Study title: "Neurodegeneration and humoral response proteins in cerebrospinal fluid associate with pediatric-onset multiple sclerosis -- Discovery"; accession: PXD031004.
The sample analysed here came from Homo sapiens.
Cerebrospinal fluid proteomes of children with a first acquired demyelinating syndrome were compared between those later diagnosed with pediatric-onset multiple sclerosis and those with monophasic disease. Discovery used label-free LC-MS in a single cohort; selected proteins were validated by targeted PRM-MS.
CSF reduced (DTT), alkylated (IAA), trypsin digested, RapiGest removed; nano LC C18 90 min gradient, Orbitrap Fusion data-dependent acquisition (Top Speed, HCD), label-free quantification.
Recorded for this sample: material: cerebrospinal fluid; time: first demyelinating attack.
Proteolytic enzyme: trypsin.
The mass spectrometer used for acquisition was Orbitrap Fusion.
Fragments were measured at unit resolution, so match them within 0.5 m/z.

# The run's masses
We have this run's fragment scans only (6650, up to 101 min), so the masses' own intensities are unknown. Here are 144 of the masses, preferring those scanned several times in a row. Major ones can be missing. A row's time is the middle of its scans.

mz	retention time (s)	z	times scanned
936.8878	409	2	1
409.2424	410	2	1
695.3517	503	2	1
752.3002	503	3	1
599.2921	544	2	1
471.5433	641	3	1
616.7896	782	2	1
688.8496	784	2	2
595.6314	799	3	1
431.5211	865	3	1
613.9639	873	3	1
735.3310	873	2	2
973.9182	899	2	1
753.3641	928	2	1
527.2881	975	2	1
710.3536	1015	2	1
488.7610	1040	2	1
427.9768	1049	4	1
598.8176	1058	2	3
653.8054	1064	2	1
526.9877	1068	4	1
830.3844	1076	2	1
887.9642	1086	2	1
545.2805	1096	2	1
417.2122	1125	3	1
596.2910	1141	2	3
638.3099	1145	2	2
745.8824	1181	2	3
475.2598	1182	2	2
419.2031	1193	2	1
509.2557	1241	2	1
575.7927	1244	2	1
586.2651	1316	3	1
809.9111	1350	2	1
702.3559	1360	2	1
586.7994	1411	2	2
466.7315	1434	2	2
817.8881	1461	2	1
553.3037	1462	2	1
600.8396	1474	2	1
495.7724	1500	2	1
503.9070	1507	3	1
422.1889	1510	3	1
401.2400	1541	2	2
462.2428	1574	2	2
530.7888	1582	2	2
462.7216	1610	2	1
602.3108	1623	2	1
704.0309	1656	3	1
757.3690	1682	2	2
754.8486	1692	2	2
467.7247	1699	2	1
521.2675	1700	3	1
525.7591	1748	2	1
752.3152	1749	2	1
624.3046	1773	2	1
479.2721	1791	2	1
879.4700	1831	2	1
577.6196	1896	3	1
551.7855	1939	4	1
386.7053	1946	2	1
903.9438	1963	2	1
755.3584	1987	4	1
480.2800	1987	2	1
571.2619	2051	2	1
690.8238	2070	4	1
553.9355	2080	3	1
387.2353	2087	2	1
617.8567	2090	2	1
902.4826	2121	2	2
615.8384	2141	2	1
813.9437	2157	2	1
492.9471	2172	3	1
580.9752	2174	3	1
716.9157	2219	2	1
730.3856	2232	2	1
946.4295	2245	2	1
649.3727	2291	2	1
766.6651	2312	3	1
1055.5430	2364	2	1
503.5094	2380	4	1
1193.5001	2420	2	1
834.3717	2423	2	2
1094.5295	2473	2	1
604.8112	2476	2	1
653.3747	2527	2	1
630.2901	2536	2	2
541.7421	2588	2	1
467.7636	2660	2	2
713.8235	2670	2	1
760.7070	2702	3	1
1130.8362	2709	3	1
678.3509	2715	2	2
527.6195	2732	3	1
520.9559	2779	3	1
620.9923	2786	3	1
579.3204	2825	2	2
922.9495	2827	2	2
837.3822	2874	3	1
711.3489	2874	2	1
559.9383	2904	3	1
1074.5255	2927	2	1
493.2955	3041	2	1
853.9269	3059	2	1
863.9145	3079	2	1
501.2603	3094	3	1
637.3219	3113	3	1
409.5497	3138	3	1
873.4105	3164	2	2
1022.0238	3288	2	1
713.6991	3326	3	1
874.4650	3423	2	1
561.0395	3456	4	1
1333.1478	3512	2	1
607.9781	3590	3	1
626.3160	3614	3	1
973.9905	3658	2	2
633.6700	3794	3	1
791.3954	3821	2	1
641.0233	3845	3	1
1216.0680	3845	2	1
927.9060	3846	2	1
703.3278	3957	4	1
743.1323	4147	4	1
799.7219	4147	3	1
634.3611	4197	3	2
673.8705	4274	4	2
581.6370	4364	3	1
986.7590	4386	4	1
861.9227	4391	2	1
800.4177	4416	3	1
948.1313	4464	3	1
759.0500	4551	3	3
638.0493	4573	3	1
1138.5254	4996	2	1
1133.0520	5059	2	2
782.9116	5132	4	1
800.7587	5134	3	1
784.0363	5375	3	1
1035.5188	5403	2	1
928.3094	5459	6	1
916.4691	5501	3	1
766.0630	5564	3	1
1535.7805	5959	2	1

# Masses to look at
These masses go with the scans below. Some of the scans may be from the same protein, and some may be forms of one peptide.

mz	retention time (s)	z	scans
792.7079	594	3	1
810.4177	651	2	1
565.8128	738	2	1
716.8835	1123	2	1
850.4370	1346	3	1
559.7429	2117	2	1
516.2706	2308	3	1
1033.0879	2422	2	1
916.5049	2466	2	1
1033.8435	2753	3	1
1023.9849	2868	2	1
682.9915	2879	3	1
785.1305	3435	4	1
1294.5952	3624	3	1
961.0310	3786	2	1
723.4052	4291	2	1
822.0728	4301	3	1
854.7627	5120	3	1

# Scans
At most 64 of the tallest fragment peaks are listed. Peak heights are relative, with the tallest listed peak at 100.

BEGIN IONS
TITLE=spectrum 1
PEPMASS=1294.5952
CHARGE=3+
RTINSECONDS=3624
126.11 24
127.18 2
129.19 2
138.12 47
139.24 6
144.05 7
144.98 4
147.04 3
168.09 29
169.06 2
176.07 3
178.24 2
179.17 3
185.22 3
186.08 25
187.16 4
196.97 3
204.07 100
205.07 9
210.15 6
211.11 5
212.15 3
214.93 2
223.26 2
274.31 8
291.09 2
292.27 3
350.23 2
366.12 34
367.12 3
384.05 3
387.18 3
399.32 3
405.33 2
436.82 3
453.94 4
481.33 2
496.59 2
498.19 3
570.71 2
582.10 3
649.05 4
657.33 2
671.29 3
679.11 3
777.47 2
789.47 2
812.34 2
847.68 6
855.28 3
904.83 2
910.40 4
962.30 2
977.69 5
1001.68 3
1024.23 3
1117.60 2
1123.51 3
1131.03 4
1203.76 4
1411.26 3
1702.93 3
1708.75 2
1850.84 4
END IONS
First choice: IEC[Carbamidomethyl]VSAETTEDC[Carbamidomethyl]IAKIMNGEADAM[Oxidation]SLDGGFVYIAGK (confidence 0.30); IEC[Carbamidomethyl]VSAETTEDC[Carbamidomethyl]IAKIM[Oxidation]NGEADAMSLDGGFVYIAGK (confidence 0.25)
Localization is not certain.
Source protein: Serotransferrin (TF, P02787), if the peptide is right
Labelled peaks, assuming the first: 204.07 y2 | 138.12 y3++ | 186.08 y2-H2O | 147.04 y1 | 399.32 y7++ | 789.47 b7 | 1117.60 b20-H2O++

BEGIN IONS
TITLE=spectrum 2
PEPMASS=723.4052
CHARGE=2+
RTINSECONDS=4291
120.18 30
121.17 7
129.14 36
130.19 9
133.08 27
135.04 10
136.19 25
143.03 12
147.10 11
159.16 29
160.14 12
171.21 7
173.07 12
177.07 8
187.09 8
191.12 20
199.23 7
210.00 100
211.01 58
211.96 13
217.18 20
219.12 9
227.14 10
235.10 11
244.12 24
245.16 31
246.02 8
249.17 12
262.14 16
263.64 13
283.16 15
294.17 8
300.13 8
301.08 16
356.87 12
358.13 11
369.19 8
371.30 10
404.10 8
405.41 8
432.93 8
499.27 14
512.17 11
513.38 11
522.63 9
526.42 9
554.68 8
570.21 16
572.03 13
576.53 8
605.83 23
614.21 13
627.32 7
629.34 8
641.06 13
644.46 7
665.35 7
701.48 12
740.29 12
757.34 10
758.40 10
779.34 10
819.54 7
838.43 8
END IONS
First choice: FPLTNAIKDALAAT (confidence 0.99)
Source protein: Chitinase-3-like protein 1 (CHI3L1, P36222)
Labelled peaks: 245.16 b2 | 244.12 y3-H2O | 217.18 a2 | 191.12 y2 | 262.14 y3 | 173.07 y2-H2O | 358.13 b3 | 227.14 b2-H2O | 757.34 b7 | 627.32 b6-NH3 | 644.46 b6

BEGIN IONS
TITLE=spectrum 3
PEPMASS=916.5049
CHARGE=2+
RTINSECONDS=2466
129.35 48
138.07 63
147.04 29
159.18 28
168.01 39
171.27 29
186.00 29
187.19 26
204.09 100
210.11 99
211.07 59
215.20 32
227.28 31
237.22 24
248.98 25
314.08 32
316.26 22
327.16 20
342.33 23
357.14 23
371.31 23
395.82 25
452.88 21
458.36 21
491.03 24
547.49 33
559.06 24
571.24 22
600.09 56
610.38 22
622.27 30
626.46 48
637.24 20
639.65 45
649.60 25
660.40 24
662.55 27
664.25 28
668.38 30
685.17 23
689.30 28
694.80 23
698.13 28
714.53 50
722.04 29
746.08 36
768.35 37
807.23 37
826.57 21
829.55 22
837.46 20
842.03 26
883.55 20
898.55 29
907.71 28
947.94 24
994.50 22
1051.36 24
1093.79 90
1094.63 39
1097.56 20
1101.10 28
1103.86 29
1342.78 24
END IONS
First choice: APQTVELPAVAGHTLTAR (confidence 0.90)
Source protein: Multiple epidermal growth factor-like domains protein 8 (MEGF8, Q7Z7M0)
Labelled peaks: 1093.79 y11 | 626.46 b6 | 1094.63 y11 M+1 | 768.35 y15++ | 547.49 y11++ | 668.38 y13++ | 907.71 precursor-H2O++ | 829.55 b17++ | 826.57 y8

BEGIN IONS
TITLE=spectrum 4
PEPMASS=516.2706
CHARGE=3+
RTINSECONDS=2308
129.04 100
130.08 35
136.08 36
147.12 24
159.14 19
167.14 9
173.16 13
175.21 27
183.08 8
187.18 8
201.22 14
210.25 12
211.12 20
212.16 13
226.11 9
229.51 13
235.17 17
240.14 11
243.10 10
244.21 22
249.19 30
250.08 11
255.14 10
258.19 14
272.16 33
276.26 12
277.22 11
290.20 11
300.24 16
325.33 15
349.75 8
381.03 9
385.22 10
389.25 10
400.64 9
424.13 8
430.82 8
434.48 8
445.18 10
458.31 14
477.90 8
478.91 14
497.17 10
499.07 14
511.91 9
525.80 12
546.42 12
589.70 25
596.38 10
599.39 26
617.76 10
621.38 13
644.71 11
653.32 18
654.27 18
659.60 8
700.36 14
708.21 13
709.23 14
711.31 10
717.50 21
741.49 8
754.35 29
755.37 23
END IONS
First choice: AEASPSSAAVSSLIEK (confidence 0.99)
Source protein: FYVE, RhoGEF and PH domain-containing protein 1 (FGD1, P98174)
Labelled peaks: 129.04 y1-H2O | 272.16 b3 | 147.12 y1 | 244.21 a3 | 201.22 b2 | 173.16 a2 | 546.42 y11++ | 276.26 y2 | 389.25 y3 | 424.13 y8++

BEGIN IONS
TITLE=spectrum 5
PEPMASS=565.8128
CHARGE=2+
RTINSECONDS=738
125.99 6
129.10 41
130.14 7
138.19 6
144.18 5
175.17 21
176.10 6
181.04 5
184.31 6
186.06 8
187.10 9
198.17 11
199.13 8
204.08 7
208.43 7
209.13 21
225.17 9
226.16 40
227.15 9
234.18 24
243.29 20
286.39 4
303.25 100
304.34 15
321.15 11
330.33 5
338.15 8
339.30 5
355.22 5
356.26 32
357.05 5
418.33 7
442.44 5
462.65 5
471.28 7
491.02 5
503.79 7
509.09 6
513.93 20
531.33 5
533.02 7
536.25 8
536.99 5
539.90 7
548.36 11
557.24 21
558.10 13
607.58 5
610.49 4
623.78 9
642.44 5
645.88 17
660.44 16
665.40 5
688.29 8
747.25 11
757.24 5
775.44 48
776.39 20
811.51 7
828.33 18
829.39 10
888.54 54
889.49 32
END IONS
First choice: NKLDELN[Deamidated]KR (confidence 0.99)
Source protein: Autotaxin (ENPP2, Q13822)
Labelled peaks: 303.25 y2 | 888.54 y7 | 775.44 y6 | 226.16 b2-NH3 | 889.49 y7 M+1 | 356.26 b3 | 175.17 y1 | 243.29 b2 | 776.39 y6 M+1 | 828.33 b7 | 660.44 y5 | 829.39 b7 M+1 | 225.17 b2-H2O | 418.33 y3 | 471.28 b4 | 811.51 b7-NH3 | 531.33 y4 | 642.44 y5-H2O

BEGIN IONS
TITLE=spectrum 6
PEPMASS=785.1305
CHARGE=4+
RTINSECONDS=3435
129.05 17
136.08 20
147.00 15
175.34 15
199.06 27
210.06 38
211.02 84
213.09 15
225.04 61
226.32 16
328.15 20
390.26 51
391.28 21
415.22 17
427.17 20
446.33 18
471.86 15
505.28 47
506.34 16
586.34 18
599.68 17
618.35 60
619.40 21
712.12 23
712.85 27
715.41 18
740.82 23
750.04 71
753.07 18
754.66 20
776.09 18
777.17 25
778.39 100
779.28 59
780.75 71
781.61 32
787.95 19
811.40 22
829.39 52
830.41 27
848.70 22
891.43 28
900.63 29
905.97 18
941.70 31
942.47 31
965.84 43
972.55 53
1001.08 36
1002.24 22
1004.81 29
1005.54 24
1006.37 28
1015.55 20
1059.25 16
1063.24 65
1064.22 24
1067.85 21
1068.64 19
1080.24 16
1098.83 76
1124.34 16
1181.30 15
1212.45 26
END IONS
First choice: HSTIFENLANKADRDQYELLC[Carbamidomethyl]LDNTR isolated at M+1 (confidence 0.90)
Source protein: Serotransferrin (TF, P02787)
Labelled peaks: 778.39 y6 | 780.75 precursor-H2O++++ | 225.04 b2 | 618.35 y5 | 779.28 y6 M+1 | 829.39 b7 | 390.26 y3 | 505.28 y4 | 942.47 b8 | 941.70 y15++ | 891.43 y7 | 830.41 b7 M+1 | 1005.54 y16++ | 811.40 b7-H2O | 619.40 y5 M+1 | 136.08 imm Y | 715.41 b6 | 905.97 y14++ | 586.34 b5 | 446.33 y7++ | 415.22 b7++ | 506.34 y4 M+1 | 471.86 b8++

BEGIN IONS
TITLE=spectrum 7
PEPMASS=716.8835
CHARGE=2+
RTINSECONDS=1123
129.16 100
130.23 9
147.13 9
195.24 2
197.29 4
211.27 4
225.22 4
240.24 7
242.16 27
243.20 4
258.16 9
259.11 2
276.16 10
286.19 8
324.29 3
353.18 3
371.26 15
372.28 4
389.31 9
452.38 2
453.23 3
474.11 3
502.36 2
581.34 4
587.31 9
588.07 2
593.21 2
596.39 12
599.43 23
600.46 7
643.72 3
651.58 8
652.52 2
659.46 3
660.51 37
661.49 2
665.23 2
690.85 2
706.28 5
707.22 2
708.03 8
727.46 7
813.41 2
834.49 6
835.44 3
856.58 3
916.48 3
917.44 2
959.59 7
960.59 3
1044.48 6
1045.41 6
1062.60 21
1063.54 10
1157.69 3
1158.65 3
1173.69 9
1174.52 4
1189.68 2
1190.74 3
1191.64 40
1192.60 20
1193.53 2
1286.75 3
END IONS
First choice: LQEMAGKRSGVEK (confidence 0.99)
Source protein: Envoplakin (EVPL, Q92817)
Labelled peaks: 129.16 y1-H2O | 1191.64 y11 | 660.51 y12++ | 242.16 b2 | 1062.60 y10 | 1192.60 y11 M+1 | 371.26 b3 | 596.39 y11++ | 1063.54 y10 M+1 | 276.16 y2 | 147.13 y1 | 258.16 y2-H2O | 587.31 y11-H2O++ | 1173.69 y11-H2O | 708.03 precursor-H2O++ | 372.28 b3 M+1 | 225.22 b2-NH3 | 1157.69 b11 | 353.18 b3-H2O | 1158.65 b11 M+1 | 1286.75 b12

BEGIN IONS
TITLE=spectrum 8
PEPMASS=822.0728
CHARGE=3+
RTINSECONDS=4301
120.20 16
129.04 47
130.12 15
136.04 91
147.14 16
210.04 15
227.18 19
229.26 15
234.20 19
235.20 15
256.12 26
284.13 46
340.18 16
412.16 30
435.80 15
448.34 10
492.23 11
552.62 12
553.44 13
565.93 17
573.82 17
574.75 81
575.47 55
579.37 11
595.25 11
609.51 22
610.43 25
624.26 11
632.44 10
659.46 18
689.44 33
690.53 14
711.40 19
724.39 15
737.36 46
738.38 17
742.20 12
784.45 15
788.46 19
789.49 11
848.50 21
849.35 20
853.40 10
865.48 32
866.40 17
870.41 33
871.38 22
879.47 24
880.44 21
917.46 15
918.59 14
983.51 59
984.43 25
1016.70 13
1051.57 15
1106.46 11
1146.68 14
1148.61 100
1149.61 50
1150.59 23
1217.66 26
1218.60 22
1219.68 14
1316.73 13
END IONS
First choice: none found

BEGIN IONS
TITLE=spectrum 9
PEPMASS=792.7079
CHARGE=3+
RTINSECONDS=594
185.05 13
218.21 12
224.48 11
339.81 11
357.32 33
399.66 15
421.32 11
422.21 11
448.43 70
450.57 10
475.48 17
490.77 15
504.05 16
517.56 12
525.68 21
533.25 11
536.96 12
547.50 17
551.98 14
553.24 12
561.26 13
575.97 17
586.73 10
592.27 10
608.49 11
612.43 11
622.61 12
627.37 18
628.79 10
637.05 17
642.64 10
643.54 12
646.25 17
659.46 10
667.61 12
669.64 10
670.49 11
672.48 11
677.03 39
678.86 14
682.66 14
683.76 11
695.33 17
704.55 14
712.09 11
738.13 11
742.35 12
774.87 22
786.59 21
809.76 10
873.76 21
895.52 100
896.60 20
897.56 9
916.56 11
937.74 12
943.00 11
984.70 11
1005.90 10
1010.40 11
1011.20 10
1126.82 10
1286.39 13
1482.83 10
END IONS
First choice: EKVHENENIGTTEPGEHQEAK (confidence 0.99)
Source protein: SPARC-like protein 1 (SPARCL1, Q14515)
Labelled peaks: 895.52 y8 | 448.43 y8++ | 677.03 b12++ | 357.32 b3 | 896.60 y8 M+1 | 547.50 b9++ or y15+++ | 575.97 b10++ | 475.48 y4 | 490.77 b8++ | 218.21 y2 | 1010.40 y18++ | 612.43 y5 | 642.64 y12++

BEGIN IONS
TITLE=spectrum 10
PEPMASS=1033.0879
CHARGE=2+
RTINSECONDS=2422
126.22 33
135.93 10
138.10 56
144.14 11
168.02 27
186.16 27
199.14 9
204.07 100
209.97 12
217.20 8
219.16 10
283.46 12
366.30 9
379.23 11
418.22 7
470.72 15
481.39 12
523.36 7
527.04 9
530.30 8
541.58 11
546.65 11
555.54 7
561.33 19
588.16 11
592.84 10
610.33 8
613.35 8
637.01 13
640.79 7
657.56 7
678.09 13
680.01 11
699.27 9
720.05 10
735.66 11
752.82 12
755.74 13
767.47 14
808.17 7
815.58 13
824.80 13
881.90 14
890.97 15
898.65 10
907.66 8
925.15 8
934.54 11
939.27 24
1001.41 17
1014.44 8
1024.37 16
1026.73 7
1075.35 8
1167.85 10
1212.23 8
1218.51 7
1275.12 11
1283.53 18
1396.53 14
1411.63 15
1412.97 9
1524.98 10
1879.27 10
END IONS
First choice: VVTVAALGTNISIHKDEIGK (confidence 0.90)
Source protein: IgGFc-binding protein (FCGBP, Q9Y6R7)
Labelled peaks: 204.07 y2 | 186.16 y2-H2O | 939.27 y8 | 561.33 y5 | 1024.37 precursor-H2O++ | 1411.63 y13 | 678.09 y12++ | 1524.98 y14 | 199.14 b2 | 925.15 y18-H2O++ | 523.36 b6-H2O | 1026.73 y9 | 808.17 y7-H2O

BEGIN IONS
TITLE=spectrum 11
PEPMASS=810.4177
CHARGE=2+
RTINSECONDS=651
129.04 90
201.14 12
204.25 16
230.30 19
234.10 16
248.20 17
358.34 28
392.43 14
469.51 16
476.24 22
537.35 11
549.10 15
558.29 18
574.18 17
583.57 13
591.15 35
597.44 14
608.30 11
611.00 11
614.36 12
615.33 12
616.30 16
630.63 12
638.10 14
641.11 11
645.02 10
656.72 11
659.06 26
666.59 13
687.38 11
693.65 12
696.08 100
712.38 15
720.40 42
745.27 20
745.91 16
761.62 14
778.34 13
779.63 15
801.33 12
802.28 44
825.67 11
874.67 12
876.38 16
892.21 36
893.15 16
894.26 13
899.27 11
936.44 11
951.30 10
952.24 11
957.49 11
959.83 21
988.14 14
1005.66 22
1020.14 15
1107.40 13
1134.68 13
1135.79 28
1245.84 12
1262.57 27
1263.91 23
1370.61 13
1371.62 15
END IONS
First choice: AKTGQEESKANIESK (confidence 0.95)
Source protein: Disintegrin and metalloproteinase domain-containing protein 30 (ADAM30, Q9UKF2)
Labelled peaks: 129.04 y1-H2O | 802.28 precursor-NH3++ | 358.34 b4 | 1262.57 y11 | 476.24 y4 | 1005.66 y9 | 876.38 y8 | 234.10 y2 | 597.44 b6-H2O | 1134.68 y10 | 801.33 precursor-H2O++

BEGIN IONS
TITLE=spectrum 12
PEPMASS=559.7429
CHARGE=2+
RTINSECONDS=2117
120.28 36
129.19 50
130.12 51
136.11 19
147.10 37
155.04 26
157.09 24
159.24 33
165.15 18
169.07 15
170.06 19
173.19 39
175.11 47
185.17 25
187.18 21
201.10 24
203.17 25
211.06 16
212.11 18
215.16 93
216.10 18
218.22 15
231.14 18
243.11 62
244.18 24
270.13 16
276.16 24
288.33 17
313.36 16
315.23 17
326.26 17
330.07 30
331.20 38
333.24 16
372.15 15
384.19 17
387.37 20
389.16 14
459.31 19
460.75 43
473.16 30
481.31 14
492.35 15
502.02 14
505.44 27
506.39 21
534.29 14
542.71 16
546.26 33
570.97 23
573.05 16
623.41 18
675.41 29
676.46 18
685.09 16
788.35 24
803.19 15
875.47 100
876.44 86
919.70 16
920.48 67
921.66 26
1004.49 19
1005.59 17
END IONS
First choice: EISESEHC[Carbamidomethyl]K (confidence 0.95)
Source protein: A-kinase anchor protein 6 (AKAP6, Q13023)
Labelled peaks: 215.16 a2 | 243.11 b2 | 129.19 y1-H2O | 147.10 y1 | 546.26 b5 | 330.07 b3 | 675.41 b6 | 459.31 b4 | 573.05 y4

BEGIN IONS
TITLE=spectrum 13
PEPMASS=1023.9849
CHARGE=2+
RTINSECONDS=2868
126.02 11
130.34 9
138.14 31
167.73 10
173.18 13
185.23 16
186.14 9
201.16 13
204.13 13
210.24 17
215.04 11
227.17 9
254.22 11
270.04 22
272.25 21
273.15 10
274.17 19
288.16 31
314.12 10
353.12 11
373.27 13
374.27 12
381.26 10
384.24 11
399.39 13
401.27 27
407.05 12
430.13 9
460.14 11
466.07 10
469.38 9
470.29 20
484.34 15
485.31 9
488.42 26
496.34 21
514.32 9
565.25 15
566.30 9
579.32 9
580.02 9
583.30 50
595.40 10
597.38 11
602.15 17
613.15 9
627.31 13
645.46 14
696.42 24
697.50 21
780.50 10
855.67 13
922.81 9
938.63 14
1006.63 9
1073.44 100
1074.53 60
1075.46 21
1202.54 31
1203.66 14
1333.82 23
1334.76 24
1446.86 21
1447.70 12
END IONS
First choice: TVSEALLMEPTDDGNTTPR (confidence 0.99)
Source protein: SPARC-like protein 1 (SPARCL1, Q14515)
Labelled peaks: 1073.44 y10 | 1074.53 y10 M+1 | 583.30 b6-H2O | 1202.54 y11 | 288.16 b3 | 488.42 b5 | 696.42 b7-H2O | 1333.82 y12 | 1446.86 y13 | 272.25 y2 | 470.29 b5-H2O | 602.15 y11++ | 645.46 y6 | 1203.66 y11 M+1 | 399.39 b4-H2O | 201.16 b2 | 173.18 a2 | 373.27 y3 | 1447.70 y13 M+1 | 254.22 y2-H2O | 780.50 y14++

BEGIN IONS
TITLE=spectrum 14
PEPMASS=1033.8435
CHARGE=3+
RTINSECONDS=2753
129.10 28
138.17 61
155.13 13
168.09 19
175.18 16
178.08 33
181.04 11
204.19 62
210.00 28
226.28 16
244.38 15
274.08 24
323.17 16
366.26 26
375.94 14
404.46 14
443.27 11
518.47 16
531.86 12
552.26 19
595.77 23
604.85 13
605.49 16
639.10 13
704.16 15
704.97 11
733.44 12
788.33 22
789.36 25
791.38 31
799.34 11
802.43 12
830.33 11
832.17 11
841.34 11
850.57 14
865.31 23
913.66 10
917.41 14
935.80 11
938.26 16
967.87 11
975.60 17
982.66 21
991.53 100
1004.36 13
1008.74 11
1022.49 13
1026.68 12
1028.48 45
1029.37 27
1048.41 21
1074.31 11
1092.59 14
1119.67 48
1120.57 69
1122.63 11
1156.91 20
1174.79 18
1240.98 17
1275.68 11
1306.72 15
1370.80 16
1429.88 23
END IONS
First choice: KLSENTDFLAPGVSSFTDSNQQESITKR (confidence 0.90)
Source protein: SPARC-like protein 1 (SPARCL1, Q14515)
Labelled peaks: 1119.67 b10 | 1429.88 y26++ | 595.77 y10++ | 788.33 b7 | 1048.41 b9 | 1156.91 y21++ | 552.26 y9++ | 175.18 y1 | 404.46 y3 | 917.41 b8-H2O | 733.44 y6 | 1026.68 y19++

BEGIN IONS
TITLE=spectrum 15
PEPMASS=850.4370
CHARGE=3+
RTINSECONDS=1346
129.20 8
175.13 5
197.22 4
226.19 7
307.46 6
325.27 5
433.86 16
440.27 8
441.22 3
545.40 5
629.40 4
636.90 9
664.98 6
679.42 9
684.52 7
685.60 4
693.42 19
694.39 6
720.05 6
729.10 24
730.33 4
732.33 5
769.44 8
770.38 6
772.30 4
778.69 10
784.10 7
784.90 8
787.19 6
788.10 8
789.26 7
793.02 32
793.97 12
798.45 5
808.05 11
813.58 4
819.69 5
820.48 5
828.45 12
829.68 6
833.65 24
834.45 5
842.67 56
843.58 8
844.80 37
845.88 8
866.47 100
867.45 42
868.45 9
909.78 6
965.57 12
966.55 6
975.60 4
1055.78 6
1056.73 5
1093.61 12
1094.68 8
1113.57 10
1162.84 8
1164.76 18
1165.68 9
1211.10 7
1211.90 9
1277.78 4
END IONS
First choice: KPVDEYKDC[Carbamidomethyl]HLAQVPSHTVVAR (confidence 0.99)
Source protein: Serotransferrin (TF, P02787)
Labelled peaks: 866.47 y8 | 842.67 b14++ | 867.45 y8 M+1 | 844.80 precursor-H2O+++ | 793.02 b13++ | 833.65 b14-H2O++ | 729.10 b12++ | 693.42 b11++ | 1164.76 y11 | 433.86 y8++ | 1093.61 y10 | 965.57 y9 | 808.05 y21+++ | 1165.68 y11 M+1 | 636.90 b10++ | 1094.68 y10 M+1 | 1162.84 y20++ | 788.10 y14++ | 440.27 b4 | 769.44 y7 | 1211.10 y21++ | 226.19 b2 | 909.78 y16++ | 1055.78 y18++ | 966.55 y9 M+1 | 732.33 b6 | 175.13 y1 | 325.27 b3 | 545.40 y5 | 1277.78 y12 | 975.60 b8

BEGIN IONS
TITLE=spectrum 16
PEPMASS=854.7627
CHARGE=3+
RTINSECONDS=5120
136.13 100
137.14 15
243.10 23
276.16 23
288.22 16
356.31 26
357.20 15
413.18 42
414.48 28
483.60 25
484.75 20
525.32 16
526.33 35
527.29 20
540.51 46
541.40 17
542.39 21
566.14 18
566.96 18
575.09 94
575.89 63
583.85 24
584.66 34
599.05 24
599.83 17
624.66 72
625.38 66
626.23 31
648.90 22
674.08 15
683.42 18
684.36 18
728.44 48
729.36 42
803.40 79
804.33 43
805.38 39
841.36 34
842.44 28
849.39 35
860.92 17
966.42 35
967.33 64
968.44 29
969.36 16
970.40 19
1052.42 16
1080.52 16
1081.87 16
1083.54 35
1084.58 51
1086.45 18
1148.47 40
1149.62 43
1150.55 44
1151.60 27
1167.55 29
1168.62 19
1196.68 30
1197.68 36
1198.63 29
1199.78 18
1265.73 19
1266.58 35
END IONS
First choice: ASLTKHFGLLETALEEEDLASC[Carbamidomethyl]K (confidence 0.60)
Source protein: Peroxisome proliferator-activated receptor gamma coactivator 1-beta (PPARGC1B, Q86YN6), if the peptide is right
Labelled peaks: 1197.68 b11 | 1198.63 b11 M+1 | 683.42 y12++ | 860.92 y15++ | 1080.52 y9

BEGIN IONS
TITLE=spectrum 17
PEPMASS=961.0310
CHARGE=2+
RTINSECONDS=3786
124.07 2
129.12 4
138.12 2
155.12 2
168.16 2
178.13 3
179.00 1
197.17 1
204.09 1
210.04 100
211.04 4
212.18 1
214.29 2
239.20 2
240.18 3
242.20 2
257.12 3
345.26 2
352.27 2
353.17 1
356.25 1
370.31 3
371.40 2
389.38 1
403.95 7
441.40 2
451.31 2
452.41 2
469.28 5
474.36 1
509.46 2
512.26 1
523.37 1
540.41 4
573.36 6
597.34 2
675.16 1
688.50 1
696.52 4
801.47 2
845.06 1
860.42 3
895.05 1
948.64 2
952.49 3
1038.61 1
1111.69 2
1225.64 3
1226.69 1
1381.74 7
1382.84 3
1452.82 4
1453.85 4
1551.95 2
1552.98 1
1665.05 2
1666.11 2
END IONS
First choice: KQIVAGVNYFLDVELGR (confidence 0.99)
Source protein: Cystatin-C (CST3, P01034)
Labelled peaks: 1381.74 y12 | 573.36 y5 | 469.28 b4 | 1452.82 y13 | 696.52 b7 | 540.41 b5 | 1453.85 y13 M+1 | 1382.84 y12 M+1 | 370.31 b3 | 1225.64 y10 | 240.18 b2-NH3 | 257.12 b2 | 345.26 y3 | 1551.95 y14 | 239.20 b2-H2O | 801.47 y7 | 523.37 b5-NH3 | 1552.98 y14 M+1 | 1226.69 y10 M+1 | 474.36 y4

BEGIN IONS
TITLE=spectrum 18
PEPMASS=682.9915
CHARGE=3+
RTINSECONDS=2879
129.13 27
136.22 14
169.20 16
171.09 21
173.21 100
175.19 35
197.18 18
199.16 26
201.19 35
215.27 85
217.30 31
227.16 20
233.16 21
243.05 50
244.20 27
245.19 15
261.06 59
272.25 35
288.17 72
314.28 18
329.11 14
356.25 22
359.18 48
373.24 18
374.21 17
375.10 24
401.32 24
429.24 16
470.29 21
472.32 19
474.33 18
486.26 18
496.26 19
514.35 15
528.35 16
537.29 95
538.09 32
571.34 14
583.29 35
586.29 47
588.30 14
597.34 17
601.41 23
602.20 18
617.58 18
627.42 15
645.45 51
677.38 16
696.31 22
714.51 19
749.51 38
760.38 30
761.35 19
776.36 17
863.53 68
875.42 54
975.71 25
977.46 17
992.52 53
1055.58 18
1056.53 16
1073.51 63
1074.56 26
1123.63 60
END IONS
Same neutral mass as scan 13, in a different charge state and at about the same time. Shared peaks include scan 13's b2, b3, y2, y3, y6 and y10.
First choice: TVSEALLMEPTDDGNTTPR (confidence 0.99)
Source protein: SPARC-like protein 1 (SPARCL1, Q14515)
Labelled peaks: 173.21 a2 | 537.29 y10++ | 288.17 b3 | 1073.51 y10 | 875.42 y8 | 645.45 y6 | 175.19 y1 | 272.25 y2 | 201.19 b2 | 760.38 y7 | 1074.56 y10 M+1 | 601.41 b6 | 356.25 y3-NH3 | 470.29 b5-H2O | 761.35 y7 M+1 | 714.51 b7 | 373.24 y3 | 474.33 y4 | 677.38 precursor-H2O+++ | 571.34 y5-NH3 | 588.30 y5

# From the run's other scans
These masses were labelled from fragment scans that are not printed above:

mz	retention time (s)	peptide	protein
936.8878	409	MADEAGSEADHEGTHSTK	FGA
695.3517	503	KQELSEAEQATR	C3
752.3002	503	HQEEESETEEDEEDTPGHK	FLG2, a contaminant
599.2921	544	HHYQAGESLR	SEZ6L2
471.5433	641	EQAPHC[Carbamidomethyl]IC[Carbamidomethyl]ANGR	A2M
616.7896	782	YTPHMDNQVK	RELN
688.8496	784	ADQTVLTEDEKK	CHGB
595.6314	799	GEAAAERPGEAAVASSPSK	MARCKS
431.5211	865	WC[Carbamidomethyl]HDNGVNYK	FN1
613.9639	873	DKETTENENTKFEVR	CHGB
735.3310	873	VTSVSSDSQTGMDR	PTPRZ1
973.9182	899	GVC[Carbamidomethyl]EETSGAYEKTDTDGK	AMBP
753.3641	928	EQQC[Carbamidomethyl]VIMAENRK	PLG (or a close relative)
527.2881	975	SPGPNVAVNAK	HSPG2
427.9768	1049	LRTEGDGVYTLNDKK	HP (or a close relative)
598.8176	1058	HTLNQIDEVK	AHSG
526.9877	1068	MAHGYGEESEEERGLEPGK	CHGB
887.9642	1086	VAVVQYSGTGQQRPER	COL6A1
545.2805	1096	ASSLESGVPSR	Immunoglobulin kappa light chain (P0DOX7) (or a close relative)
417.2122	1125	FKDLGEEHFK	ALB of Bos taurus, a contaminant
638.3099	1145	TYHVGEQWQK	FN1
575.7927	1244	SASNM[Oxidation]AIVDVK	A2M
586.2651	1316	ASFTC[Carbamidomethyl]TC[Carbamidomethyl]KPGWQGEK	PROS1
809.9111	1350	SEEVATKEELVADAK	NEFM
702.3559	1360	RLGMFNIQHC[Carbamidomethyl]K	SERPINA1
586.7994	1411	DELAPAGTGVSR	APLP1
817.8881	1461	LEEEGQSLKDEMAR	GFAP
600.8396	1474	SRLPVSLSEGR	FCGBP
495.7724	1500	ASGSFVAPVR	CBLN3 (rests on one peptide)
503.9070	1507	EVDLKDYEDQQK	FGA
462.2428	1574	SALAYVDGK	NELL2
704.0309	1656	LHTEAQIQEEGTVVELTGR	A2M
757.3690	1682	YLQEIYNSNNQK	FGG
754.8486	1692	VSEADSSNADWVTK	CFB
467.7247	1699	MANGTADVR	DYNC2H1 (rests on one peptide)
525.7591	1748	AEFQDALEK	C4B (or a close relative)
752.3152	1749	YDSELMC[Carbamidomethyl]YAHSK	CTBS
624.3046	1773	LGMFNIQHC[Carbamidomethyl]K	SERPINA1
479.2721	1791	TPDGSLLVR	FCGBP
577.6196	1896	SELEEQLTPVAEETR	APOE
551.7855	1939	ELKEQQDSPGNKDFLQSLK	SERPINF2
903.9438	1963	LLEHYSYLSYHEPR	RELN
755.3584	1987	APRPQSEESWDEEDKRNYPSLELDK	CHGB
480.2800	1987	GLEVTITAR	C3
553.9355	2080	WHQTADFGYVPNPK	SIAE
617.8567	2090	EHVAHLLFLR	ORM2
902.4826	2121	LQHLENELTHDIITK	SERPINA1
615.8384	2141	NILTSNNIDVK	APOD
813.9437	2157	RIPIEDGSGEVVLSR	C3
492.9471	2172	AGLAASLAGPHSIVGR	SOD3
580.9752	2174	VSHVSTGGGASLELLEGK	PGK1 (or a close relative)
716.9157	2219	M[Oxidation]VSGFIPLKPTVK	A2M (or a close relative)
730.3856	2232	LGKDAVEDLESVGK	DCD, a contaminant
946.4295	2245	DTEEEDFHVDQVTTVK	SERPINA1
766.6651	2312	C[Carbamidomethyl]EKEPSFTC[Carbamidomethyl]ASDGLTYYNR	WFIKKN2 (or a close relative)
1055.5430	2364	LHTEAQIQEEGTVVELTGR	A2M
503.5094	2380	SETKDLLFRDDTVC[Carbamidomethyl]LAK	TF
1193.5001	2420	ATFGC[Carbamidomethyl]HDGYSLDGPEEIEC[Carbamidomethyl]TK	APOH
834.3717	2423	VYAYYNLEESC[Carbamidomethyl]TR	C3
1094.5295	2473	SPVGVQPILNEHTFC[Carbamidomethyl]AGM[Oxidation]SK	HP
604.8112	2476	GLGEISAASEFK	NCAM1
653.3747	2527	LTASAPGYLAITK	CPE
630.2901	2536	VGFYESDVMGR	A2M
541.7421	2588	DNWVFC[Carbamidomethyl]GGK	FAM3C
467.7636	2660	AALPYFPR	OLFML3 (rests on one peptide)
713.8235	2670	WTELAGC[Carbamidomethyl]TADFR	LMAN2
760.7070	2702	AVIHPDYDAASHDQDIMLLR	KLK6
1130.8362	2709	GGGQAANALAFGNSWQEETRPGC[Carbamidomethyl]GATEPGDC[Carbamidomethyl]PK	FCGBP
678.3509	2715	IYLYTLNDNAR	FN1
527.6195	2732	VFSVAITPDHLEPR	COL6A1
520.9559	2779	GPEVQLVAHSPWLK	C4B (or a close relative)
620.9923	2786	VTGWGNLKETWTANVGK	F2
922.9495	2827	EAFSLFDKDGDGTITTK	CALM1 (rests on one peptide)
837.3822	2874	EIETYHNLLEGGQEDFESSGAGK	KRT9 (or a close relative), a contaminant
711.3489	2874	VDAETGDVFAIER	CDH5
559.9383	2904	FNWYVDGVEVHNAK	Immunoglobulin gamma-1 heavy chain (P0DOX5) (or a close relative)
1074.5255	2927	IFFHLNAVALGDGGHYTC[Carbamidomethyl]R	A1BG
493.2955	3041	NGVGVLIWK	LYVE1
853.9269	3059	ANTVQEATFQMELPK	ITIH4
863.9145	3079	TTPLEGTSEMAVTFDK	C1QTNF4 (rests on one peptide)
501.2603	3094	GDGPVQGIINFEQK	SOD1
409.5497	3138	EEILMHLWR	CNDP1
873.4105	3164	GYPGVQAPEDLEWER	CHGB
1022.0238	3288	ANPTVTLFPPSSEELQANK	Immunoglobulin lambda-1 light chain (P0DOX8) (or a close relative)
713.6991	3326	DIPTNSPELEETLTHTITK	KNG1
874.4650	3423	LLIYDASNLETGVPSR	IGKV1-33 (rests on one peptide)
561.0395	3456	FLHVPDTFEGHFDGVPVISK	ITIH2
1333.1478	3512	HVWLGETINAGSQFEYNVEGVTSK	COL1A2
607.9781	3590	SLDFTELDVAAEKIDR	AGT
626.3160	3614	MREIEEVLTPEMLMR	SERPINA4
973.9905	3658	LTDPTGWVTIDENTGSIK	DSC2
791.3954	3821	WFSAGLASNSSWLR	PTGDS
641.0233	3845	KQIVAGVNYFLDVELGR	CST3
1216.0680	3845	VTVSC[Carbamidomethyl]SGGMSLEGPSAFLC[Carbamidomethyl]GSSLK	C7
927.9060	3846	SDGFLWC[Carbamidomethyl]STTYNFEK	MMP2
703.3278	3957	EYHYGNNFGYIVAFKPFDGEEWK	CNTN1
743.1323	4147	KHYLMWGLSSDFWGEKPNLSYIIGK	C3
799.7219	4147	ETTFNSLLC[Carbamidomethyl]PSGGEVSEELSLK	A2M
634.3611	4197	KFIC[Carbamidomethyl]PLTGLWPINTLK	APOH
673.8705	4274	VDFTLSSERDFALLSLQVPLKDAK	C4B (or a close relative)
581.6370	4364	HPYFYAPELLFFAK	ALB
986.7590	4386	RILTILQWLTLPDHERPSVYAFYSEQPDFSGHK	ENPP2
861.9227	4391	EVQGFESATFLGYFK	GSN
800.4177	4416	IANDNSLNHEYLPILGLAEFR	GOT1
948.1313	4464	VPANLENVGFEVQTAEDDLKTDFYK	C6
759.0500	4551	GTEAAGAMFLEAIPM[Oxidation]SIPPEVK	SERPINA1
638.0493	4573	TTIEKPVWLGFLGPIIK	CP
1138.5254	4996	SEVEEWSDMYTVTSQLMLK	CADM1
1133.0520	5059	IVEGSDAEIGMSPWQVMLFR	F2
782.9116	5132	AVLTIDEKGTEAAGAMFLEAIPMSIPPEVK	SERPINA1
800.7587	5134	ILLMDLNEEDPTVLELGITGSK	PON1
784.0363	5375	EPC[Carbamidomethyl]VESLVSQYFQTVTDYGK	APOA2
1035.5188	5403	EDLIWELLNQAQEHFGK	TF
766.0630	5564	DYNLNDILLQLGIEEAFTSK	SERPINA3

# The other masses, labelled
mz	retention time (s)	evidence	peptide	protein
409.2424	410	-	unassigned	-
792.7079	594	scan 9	EKVHENENIGTTEPGEHQEAK	SPARCL1
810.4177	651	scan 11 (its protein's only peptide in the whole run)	AKTGQEESKANIESK	ADAM30 (rests on one peptide)
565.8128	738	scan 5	NKLDELN[Deamidated]KR	ENPP2
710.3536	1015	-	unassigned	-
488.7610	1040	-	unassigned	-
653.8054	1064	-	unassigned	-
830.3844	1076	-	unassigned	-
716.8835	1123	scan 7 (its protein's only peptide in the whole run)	LQEMAGKRSGVEK	EVPL (rests on one peptide)
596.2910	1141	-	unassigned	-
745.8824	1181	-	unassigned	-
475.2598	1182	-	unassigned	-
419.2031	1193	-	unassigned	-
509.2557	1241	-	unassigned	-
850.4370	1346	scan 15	KPVDEYKDC[Carbamidomethyl]HLAQVPSHTVVAR	TF
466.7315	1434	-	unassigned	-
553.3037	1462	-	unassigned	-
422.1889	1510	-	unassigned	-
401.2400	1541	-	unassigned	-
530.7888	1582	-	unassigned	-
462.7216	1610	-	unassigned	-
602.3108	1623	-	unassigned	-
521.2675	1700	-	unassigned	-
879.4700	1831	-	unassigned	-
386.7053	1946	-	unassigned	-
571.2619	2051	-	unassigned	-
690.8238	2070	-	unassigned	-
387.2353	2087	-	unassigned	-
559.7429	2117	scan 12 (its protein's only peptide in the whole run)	EISESEHC[Carbamidomethyl]K	AKAP6 (rests on one peptide)
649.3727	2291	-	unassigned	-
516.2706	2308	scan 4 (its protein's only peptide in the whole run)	AEASPSSAAVSSLIEK	FGD1 (rests on one peptide)
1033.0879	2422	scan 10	VVTVAALGTNISIHKDEIGK	FCGBP
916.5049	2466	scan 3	APQTVELPAVAGHTLTAR	MEGF8
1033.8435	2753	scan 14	KLSENTDFLAPGVSSFTDSNQQESITKR	SPARCL1
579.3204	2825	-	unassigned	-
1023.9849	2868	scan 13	TVSEALLMEPTDDGNTTPR	SPARCL1
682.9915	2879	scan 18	TVSEALLMEPTDDGNTTPR	SPARCL1
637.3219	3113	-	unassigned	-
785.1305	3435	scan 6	HSTIFENLANKADRDQYELLC[Carbamidomethyl]LDNTR isolated at M+1	TF
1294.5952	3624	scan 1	IEC[Carbamidomethyl]VSAETTEDC[Carbamidomethyl]IAKIMNGEADAM[Oxidation]SLDGGFVYIAGK (only a guess)	TF, if the peptide is right
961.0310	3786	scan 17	KQIVAGVNYFLDVELGR	CST3
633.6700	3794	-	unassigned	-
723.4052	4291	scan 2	FPLTNAIKDALAAT	CHI3L1
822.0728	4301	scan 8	unassigned	-
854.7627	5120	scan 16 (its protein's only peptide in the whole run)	ASLTKHFGLLETALEEEDLASC[Carbamidomethyl]K (uncertain)	PPARGC1B, if the peptide is right (rests on one peptide)
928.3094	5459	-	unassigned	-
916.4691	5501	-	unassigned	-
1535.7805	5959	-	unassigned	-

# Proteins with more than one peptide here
- Scans 6 and 15: 2 peptides of Serotransferrin (TF, P02787). These scans cover residues 226-273 of its 698 residues. Scan 1 may belong here too.
- Scans 9, 13, 14 and 18: 3 peptides of SPARC-like protein 1 (SPARCL1, Q14515). These scans cover residues 133-160, 315-333 and 388-408 of its 664 residues.